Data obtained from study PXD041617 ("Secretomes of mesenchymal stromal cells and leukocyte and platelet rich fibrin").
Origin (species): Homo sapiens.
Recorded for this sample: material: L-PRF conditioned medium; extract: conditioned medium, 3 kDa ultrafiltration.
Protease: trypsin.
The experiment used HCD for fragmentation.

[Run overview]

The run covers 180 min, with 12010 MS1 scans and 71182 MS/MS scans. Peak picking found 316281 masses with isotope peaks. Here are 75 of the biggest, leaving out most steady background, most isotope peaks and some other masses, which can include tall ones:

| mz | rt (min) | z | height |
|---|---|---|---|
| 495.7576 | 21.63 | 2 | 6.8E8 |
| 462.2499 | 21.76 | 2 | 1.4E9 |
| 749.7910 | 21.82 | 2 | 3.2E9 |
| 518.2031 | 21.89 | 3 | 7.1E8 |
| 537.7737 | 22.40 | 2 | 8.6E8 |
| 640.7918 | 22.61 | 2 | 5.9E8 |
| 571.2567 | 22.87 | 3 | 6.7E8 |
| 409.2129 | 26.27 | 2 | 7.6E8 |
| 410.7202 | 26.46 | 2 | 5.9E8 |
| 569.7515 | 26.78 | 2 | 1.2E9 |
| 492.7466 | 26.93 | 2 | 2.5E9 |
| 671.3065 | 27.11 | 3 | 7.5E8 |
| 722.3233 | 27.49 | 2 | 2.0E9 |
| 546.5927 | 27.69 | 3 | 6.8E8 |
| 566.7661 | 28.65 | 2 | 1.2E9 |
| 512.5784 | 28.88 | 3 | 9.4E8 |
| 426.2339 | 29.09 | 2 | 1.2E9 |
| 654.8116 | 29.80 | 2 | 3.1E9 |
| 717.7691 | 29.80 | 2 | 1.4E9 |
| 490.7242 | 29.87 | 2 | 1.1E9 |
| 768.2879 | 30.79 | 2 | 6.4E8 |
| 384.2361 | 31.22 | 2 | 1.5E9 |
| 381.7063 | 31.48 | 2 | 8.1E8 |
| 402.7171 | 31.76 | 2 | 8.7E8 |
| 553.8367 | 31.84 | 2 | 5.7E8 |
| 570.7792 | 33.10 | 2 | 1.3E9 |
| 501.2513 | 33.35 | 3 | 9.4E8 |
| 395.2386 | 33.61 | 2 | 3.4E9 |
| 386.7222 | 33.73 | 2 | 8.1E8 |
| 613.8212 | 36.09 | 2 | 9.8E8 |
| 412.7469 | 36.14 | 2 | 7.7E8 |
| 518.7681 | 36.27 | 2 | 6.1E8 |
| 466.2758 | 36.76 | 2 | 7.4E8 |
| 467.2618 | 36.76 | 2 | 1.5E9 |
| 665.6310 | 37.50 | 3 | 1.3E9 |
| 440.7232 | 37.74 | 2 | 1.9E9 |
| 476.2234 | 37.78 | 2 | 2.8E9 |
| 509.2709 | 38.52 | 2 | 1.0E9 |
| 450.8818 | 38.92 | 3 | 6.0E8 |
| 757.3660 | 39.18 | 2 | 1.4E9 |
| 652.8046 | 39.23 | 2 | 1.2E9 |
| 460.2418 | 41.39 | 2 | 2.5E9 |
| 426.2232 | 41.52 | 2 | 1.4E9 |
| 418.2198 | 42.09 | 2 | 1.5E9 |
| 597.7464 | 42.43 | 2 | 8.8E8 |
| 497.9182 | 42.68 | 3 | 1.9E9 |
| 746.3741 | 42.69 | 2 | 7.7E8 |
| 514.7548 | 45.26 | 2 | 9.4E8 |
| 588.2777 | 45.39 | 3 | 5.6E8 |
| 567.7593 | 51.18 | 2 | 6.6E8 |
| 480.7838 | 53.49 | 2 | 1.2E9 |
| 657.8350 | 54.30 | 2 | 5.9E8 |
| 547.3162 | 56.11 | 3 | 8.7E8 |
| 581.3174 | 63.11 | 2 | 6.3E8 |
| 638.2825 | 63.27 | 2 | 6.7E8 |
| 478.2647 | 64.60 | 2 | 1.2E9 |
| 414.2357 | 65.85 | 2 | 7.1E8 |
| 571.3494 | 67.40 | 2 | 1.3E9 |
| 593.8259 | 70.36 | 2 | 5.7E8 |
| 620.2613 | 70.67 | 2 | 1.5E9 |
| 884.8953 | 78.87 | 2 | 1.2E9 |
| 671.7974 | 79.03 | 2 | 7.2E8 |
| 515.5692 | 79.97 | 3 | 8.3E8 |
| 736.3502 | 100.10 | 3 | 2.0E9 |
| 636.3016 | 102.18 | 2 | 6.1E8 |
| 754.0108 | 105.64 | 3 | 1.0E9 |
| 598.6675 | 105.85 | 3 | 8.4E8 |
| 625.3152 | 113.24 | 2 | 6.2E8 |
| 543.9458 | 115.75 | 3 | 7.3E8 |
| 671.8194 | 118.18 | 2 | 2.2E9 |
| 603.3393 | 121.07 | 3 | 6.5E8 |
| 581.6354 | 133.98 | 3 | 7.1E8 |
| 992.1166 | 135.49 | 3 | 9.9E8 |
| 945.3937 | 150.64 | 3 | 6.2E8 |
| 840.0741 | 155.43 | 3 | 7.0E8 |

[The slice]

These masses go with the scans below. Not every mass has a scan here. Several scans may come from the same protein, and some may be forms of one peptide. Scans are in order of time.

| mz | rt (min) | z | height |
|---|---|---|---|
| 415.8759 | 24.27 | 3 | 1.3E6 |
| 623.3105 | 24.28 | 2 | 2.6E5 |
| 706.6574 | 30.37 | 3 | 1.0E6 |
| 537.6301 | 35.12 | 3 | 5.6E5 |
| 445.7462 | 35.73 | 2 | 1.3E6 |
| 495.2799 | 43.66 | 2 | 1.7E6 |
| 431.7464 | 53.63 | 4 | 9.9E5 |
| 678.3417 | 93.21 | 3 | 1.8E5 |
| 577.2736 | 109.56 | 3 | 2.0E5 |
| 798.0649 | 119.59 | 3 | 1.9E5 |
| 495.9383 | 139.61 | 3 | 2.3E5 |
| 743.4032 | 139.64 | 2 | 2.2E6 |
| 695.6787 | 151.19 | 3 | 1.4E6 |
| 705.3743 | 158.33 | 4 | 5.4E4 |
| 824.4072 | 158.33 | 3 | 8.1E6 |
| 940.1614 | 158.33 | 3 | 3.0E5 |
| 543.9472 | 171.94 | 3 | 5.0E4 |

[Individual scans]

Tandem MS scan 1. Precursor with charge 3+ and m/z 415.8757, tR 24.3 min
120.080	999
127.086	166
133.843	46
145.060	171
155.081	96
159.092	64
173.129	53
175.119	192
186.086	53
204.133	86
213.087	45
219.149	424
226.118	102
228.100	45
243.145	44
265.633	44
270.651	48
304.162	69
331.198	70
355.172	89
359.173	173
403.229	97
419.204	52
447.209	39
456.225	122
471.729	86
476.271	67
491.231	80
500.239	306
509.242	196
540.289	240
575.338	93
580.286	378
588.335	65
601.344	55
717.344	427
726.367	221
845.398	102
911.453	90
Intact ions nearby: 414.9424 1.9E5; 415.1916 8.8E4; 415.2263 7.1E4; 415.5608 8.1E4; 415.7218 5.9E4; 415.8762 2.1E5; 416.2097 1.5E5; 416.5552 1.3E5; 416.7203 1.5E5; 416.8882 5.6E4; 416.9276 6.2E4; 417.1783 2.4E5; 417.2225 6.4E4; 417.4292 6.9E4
Possible identities: {"FVGPQHAGNYR": "confident, 99%"}
From: Alpha-1B-glycoprotein (A1BG, P04217)
Fragment assignments: 120.080 is immonium F, 127.086 is int GP-28, 155.081 is int GP, 175.119 is y1, 219.149 is a2, 226.118 is int PQ, 304.162 is b3, 359.173 is y6^2+, 471.729 is y8^2+, 491.231 is y4-18, 500.239 is y9^2+, 509.242 is y4, 580.286 is y5, 717.344 is y6, 845.398 is y7

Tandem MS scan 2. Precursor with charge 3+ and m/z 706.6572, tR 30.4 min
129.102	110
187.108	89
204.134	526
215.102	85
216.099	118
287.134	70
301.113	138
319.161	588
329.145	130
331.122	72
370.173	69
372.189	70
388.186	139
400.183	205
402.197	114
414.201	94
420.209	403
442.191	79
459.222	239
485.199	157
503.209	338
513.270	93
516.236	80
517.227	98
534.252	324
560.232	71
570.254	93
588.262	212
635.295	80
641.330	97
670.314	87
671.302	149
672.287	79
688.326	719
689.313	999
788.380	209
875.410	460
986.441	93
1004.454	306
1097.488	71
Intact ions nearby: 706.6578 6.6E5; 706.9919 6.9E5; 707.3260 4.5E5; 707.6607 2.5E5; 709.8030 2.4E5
Possible identities: no peptide assigned

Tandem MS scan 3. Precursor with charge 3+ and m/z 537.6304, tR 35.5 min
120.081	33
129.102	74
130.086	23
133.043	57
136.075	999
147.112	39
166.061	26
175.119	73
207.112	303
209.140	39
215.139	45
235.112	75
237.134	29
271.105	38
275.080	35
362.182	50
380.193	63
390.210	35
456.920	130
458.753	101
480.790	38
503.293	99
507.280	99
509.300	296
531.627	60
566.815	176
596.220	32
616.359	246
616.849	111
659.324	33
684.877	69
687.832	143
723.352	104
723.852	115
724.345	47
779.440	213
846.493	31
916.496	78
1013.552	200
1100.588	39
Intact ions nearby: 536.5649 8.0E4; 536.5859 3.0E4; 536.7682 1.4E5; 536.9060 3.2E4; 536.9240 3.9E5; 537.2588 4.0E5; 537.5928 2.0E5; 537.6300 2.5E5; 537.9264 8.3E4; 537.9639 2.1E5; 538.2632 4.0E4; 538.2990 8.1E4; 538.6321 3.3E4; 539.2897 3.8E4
Possible identities: {"ELHVDGPPPRPQLR": "probable, 90%"}
From: Alpha-1B-glycoprotein (A1BG, P04217)
Fragment assignments: 175.119 is y1, 215.139 is a2, 362.182 is b3-18, 380.193 is b3, 456.920 is y12^3+, 480.790 is y8^2+, 509.300 is y9^2+, 531.627 is parent-18^3+, 566.815 is y10^2+, 684.877 is y12^2+, 846.493 is y7-17

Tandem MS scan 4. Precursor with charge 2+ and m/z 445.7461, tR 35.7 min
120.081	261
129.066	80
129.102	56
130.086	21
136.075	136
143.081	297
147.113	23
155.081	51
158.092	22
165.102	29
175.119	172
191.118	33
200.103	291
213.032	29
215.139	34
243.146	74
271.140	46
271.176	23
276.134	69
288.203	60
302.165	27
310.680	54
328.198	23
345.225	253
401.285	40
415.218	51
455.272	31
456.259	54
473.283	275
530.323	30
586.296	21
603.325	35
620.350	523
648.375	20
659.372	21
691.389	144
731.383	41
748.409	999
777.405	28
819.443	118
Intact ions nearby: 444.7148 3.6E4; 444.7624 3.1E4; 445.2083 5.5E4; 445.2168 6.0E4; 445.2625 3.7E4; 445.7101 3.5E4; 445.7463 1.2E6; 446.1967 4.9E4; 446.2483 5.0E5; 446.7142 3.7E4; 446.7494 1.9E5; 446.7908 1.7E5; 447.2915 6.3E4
Possible identities: {"AAGAFQGLR": "confident, 99%"}
From: Leucine-rich alpha-2-glycoprotein (LRG1, P02750)
Fragment assignments: 120.081 is immonium F, 129.066 is int AG, 143.081 is b2, 158.092 is y1-17, 175.119 is y1, 200.103 is b3, 243.146 is a4, 271.140 is b4, 271.176 is y2-17, 276.134 is int FQ, 288.203 is y2, 302.165 is y5-17^2+, 310.680 is y5^2+, 328.198 is y3-17, 345.225 is y3, 455.272 is y4-18, 456.259 is y4-17, 473.283 is y4, 603.325 is y5-17, 620.350 is y5, 691.389 is y6, 731.383 is y7-17, 748.409 is y7, 819.443 is y8

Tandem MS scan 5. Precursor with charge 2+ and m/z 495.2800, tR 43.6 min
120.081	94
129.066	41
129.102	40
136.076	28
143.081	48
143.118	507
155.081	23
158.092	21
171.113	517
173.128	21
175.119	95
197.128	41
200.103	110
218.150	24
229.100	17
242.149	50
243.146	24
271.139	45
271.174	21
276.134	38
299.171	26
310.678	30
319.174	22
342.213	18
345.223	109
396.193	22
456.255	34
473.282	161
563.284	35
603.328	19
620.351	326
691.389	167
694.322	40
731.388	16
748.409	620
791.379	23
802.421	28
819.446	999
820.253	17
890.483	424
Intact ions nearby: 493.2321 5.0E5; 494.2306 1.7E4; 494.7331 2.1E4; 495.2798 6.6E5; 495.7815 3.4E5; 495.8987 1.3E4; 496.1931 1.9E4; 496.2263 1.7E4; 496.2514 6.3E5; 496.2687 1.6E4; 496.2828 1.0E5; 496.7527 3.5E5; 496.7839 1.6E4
Against scan 4, this peptide measures about 99.07 Da heavier. Shared peaks include scan 4's y1, y3, y4, y5, y5^2+, y6, y7 and y8. Shifted by that mass: scan 4's b2 to 242.149 (b3 here), b3 to 299.171 (b4 here).
Possible identities: {"VAAGAFQGLR": "confident, 99%"}
From: Leucine-rich alpha-2-glycoprotein (LRG1, P02750)
Fragment assignments: 120.081 is immonium F, 129.066 is int AG, 143.081 is int AA, 143.118 is a2, 158.092 is y1-17, 171.113 is b2, 175.119 is y1, 200.103 is int AAG, 242.149 is b3, 271.139 is int AAGA, 271.174 is y2-17, 276.134 is int FQ, 299.171 is b4, 310.678 is y5^2+, 345.223 is y3, 456.255 is y4-17, 473.282 is y4, 603.328 is y5-17, 620.351 is y5, 691.389 is y6, 731.388 is y7-17, 748.409 is y7, 802.421 is y8-17, 819.446 is y8, 890.483 is y9

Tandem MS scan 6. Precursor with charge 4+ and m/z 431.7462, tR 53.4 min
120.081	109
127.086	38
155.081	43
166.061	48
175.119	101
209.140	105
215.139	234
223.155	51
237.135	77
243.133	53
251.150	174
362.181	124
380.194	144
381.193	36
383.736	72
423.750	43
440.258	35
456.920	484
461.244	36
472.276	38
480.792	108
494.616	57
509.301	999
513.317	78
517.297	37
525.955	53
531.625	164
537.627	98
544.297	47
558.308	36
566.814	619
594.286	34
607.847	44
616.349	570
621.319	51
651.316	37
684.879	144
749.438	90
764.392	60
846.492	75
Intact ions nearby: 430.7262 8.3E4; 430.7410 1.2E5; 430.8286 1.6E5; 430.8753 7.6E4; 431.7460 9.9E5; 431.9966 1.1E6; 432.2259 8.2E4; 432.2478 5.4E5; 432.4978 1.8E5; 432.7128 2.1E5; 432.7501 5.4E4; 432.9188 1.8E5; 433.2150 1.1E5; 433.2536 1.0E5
Against scan 3, this peptide measures about 113.09 Da heavier. Recurring here: that scan's y1, y8^2+, y9^2+, y10^2+, y12^2+ and y12^3+.
Possible identities: {"LELHVDGPPPRPQLR": "confident, 99%"}
From: Alpha-1B-glycoprotein (A1BG, P04217)
Fragment assignments: 127.086 is int GP-28, 155.081 is int GP, 175.119 is y1, 209.140 is int HV-28, 215.139 is a2, 223.155 is int LH-28, 237.135 is int HV, 243.133 is b2, 251.150 is int LH, 362.181 is int ELH-18, 380.194 is int ELH, 383.736 is y6^2+, 423.750 is y7-17^2+, 456.920 is y12^3+, 472.276 is y8-17^2+, 480.792 is y8^2+, 494.616 is y13^3+, 509.301 is y9^2+, 513.317 is y4, 537.627 is y14^3+, 566.814 is y10^2+, 616.349 is y11^2+, 684.879 is y12^2+, 749.438 is y6-17, 764.392 is b7, 846.492 is y7-17

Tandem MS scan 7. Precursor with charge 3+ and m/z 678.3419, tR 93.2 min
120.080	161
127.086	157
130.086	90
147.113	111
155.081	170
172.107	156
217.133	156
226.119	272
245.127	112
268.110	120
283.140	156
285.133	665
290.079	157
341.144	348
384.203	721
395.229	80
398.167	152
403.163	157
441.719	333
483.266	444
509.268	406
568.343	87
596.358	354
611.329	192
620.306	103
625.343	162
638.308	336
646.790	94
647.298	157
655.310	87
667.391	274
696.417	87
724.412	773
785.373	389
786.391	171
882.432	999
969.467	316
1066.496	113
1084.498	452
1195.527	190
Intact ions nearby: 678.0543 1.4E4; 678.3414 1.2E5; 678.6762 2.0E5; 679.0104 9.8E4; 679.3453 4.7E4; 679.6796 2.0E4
Possible identities: {"FHVVIAGPQDSPFEGGTFK": "confident, 99%"}
From: Ubiquitin-conjugating enzyme E2 N (UBE2N, P61088)
Fragment assignments: 120.080 is immonium F, 127.086 is int GP-28, 130.086 is y1-17, 147.113 is y1, 155.081 is int GP, 217.133 is int PF-28, 226.119 is int PQ, 245.127 is int PF, 283.140 is int GPQ, 285.133 is b2, 341.144 is int PQD, 384.203 is b3, 395.229 is y3, 398.167 is int GPQD, 441.719 is y8^2+, 483.266 is b4, 509.268 is y5, 596.358 is b5, 620.306 is y6-18, 638.308 is y6, 646.790 is y12-17^2+, 655.310 is y12^2+, 667.391 is b6, 696.417 is a7, 724.412 is b7, 785.373 is y7, 882.432 is y8, 969.467 is y9, 1066.496 is y10-18, 1084.498 is y10, 1195.527 is y11-17

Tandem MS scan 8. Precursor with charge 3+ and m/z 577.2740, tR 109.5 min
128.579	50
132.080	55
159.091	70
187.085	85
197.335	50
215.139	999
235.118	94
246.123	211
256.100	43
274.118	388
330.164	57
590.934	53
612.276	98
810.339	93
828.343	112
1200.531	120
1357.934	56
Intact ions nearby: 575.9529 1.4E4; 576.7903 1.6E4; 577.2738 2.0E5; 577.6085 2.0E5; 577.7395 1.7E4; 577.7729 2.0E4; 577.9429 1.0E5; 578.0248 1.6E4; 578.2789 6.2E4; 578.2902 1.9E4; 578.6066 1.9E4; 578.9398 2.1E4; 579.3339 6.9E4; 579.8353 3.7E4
Possible identities: {"SWVPHTFESELSDPV": "probable, 90%"}
From: Alpha-1B-glycoprotein (A1BG, P04217)
Fragment assignments: 159.091 is immonium W, 215.139 is y2, 235.118 is int PH, 246.123 is a2, 274.118 is b2, 330.164 is y3, 612.276 is int PHTFE, 1200.531 is b10

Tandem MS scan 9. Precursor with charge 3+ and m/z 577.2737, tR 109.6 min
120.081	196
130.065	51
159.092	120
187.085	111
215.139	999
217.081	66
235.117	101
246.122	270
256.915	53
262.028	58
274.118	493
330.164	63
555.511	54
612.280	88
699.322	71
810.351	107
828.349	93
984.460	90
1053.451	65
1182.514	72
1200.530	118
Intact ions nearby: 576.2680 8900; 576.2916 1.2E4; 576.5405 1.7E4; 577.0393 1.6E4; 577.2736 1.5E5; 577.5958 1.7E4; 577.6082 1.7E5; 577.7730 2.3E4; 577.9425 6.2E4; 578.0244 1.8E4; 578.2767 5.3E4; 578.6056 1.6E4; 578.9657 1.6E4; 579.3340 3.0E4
The same precursor as scan 8 and at about the same time. The peaks in common include that scan's b2, b10, y2 and y3.
Possible identities: {"SWVPHTFESELSDPV": "probable, 90%"}
From: Alpha-1B-glycoprotein (A1BG, P04217)
Fragment assignments: 120.081 is immonium F, 159.092 is immonium W, 215.139 is y2, 217.081 is int ES, 235.117 is int PH, 246.122 is a2, 274.118 is b2, 330.164 is y3, 612.280 is int PHTFE, 984.460 is b8, 1182.514 is b10-18, 1200.530 is b10

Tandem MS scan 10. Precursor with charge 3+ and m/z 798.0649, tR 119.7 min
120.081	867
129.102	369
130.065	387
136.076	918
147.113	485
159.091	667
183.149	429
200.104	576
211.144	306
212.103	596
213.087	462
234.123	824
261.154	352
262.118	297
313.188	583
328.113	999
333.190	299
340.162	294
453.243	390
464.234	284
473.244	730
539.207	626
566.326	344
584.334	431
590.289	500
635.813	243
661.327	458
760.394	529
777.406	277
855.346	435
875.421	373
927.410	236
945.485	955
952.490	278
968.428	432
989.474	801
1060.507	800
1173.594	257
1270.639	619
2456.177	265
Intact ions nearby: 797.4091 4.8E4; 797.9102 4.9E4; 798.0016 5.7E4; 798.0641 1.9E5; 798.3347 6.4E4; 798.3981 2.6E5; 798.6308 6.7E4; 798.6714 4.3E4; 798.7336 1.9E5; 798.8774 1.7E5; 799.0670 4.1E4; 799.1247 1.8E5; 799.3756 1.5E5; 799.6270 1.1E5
Possible identities: {"QALLSAPNPDDPLANDVAEQWK": "confident, 99%"}
From: Ubiquitin-conjugating enzyme E2 N (UBE2N, P61088)
Fragment assignments: 129.102 is y1-18, 147.113 is y1, 159.091 is immonium W, 200.104 is b2, 313.188 is b3, 328.113 is int PDD, 333.190 is y2, 539.207 is int PNPDD, 566.326 is b6-18, 584.334 is b6, 590.289 is y4, 635.813 is y11^2+, 661.327 is y5, 760.394 is y6, 875.421 is y7, 989.474 is y8, 1060.507 is y9, 1173.594 is y10, 1270.639 is y11

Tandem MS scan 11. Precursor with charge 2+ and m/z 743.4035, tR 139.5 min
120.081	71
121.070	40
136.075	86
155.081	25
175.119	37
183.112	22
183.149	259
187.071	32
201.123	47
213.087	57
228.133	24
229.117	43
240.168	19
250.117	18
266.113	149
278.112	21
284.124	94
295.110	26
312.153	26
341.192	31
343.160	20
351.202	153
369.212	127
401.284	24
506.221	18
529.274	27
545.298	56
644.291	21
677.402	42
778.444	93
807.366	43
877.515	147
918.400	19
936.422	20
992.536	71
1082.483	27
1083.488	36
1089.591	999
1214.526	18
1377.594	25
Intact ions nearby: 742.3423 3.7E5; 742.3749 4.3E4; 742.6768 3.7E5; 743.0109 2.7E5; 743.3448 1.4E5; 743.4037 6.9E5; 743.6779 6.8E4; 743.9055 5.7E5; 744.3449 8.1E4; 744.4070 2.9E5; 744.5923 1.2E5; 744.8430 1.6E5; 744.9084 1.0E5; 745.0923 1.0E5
Possible identities: {"EGPIPDVTFELLR": "confident, 99%"}
From: Alpha-1B-glycoprotein (A1BG, P04217)
Fragment assignments: 120.081 is immonium F, 155.081 is int GP, 175.119 is y1, 183.112 is int VT-18, 187.071 is b2, 201.123 is int VT, 213.087 is int PD, 266.113 is b3-18, 284.124 is b3, 312.153 is int PDV, 401.284 is y3, 545.298 is y9^2+, 677.402 is y5, 778.444 is y6, 877.515 is y7, 992.536 is y8, 1089.591 is y9

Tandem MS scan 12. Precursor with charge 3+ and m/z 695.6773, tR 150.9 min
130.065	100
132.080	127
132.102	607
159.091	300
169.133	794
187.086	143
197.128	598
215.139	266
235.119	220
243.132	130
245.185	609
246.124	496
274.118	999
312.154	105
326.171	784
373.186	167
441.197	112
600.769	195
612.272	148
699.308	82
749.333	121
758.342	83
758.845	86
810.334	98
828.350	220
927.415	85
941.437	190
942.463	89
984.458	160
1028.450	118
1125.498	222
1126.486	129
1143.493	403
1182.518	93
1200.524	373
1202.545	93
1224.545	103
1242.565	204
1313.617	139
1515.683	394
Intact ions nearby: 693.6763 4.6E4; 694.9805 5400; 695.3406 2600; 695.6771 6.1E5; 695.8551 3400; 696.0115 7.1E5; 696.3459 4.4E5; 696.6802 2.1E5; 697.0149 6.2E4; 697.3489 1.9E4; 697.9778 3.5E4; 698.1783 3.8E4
Compared with scan 9, the neutral mass is about 355.21 Da heavier. The peaks in common include that scan's b2, b8 and b10.
Possible identities: {"SWVPHTFESELSDPVELL": "probable, 90%"}
From: Alpha-1B-glycoprotein (A1BG, P04217)
Fragment assignments: 132.102 is y1, 159.091 is immonium W, 169.133 is int VP-28, 197.128 is int VP, 215.139 is int EL-28, 235.119 is int PH, 243.132 is int EL, 245.185 is y2, 246.124 is a2, 274.118 is b2, 312.154 is int DPV, 326.171 is int PVE, 373.186 is b3, 441.197 is int DPVE, 600.769 is b10^2+, 699.308 is int PHTFES, 749.333 is b13-18^2+, 758.342 is b13^2+, 758.845 is b13^2+ isotope, 984.458 is b8, 1182.518 is b10-18, 1200.524 is b10, 1313.617 is b11, 1515.683 is b13

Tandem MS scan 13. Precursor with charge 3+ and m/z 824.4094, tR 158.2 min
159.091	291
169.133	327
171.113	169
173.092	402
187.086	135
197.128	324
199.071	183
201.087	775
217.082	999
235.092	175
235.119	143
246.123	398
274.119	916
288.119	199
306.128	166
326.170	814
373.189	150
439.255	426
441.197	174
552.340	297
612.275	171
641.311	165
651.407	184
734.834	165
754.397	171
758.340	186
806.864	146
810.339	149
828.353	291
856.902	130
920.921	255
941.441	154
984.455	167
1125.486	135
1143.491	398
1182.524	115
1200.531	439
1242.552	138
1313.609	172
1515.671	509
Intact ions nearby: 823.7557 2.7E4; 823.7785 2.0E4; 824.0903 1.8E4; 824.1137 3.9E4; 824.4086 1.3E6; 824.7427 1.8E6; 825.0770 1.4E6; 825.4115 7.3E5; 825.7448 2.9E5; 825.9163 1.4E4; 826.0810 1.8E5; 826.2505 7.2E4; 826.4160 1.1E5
Against scan 12, this peptide measures about 386.20 Da heavier. The peaks in common include that scan's b2, b3, b8, b10, b11, b13 and b13^2+.
Possible identities: {"SWVPHTFESELSDPVELLVAES": "probable, 90%"}
From: Alpha-1B-glycoprotein (A1BG, P04217)
Fragment assignments: 159.091 is immonium W, 169.133 is int VP-28, 171.113 is int VA, 173.092 is int AE-28, 197.128 is int VP, 201.087 is int AE, 217.082 is y2-18, 235.092 is y2, 235.119 is int PH, 246.123 is a2, 274.119 is b2, 288.119 is y3-18, 306.128 is y3, 326.170 is int PVE, 373.189 is b3, 439.255 is int PVEL, 441.197 is int DPVE, 552.340 is int PVELL, 612.275 is int PHTFE, 651.407 is int PVELLV, 758.340 is b13^2+, 806.864 is b14^2+, 920.921 is b16^2+, 984.455 is b8, 1182.524 is b10-18, 1200.531 is b10, 1313.609 is b11, 1515.671 is b13

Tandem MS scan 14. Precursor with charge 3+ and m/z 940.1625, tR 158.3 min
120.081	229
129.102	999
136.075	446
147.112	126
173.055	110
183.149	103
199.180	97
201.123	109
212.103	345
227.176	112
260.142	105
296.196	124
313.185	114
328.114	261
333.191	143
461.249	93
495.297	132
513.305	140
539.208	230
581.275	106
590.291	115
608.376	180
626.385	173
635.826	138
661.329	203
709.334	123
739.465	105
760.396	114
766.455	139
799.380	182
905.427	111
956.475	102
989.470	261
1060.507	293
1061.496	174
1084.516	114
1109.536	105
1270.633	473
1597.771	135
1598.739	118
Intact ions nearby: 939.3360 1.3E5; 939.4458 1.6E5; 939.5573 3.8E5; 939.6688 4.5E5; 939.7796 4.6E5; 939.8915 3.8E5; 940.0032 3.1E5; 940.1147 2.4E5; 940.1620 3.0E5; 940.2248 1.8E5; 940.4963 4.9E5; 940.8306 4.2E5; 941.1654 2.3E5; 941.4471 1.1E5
Relative to scan 10, the neutral mass is about 426.29 Da heavier. The peaks in common include that scan's y2, y4, y5, y6, y8, y9, y11 and y11^2+. Moved by the same mass: that scan's b2 to 626.385 (b6 here), b3 to 739.465 (b7 here).
Possible identities: {"LLSIQALLSAPNPDDPLANDVAEQWK": "confident, 99%"}
From: Ubiquitin-conjugating enzyme E2 N (UBE2N, P61088)
Fragment assignments: 129.102 is y1-18, 147.112 is y1, 199.180 is a2, 201.123 is int LS, 212.103 is int PN, 227.176 is b2, 296.196 is b3-18, 313.185 is int IQA, 328.114 is int PDD, 333.191 is y2, 461.249 is y3, 539.208 is int PNPDD, 590.291 is y4, 608.376 is b6-18, 626.385 is b6, 635.826 is y11^2+, 661.329 is y5, 739.465 is b7, 760.396 is y6, 799.380 is y14^2+, 989.470 is y8, 1060.507 is y9, 1270.633 is y11

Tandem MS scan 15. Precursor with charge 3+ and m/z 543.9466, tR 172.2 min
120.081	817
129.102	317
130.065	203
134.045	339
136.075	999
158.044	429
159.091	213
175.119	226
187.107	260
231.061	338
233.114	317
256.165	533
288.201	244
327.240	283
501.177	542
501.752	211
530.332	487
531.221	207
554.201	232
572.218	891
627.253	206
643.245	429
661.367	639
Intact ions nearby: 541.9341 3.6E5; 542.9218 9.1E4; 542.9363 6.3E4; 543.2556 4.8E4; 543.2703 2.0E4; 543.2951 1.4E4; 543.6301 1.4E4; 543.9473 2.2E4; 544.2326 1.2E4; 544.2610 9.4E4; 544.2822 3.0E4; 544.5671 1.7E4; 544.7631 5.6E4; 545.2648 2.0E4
Possible identities: no reliable match

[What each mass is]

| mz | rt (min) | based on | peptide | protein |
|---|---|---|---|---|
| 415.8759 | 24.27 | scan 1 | FVGPQHAGNYR | A1BG |
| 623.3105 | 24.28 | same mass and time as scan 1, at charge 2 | FVGPQHAGNYR | A1BG |
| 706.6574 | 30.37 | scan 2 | unlabelled | - |
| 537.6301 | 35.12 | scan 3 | ELHVDGPPPRPQLR | A1BG |
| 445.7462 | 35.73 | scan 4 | AAGAFQGLR | LRG1 |
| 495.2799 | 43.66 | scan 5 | VAAGAFQGLR | LRG1 |
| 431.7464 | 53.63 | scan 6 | LELHVDGPPPRPQLR | A1BG |
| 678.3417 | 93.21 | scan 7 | FHVVIAGPQDSPFEGGTFK | UBE2N |
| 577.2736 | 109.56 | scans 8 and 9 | SWVPHTFESELSDPV | A1BG |
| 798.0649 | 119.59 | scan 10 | QALLSAPNPDDPLANDVAEQWK | UBE2N |
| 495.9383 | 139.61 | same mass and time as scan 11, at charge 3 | EGPIPDVTFELLR | A1BG |
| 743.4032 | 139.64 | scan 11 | EGPIPDVTFELLR | A1BG |
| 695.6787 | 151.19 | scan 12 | SWVPHTFESELSDPVELL | A1BG |
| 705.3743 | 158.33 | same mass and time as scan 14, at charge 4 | LLSIQALLSAPNPDDPLANDVAEQWK | UBE2N |
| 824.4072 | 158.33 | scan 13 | SWVPHTFESELSDPVELLVAES | A1BG |
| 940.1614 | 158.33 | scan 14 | LLSIQALLSAPNPDDPLANDVAEQWK | UBE2N |
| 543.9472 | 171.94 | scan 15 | unlabelled | - |

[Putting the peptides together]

- Scans 1, 3, 6, 8, 9, 11, 12 and 13: 7 peptides of Alpha-1B-glycoprotein (A1BG, P04217). These scans cover residues 392-406, 424-436, 459-469 and 474-495 of its 495 residues.
- Scans 4 and 5: 2 peptides of Leucine-rich alpha-2-glycoprotein (LRG1, P02750). These scans cover residues 251-260 of its 347 residues.
- Scans 7, 10 and 14: 3 peptides of Ubiquitin-conjugating enzyme E2 N (UBE2N, P61088). These scans cover residues 35-53 and 105-130 of its 152 residues.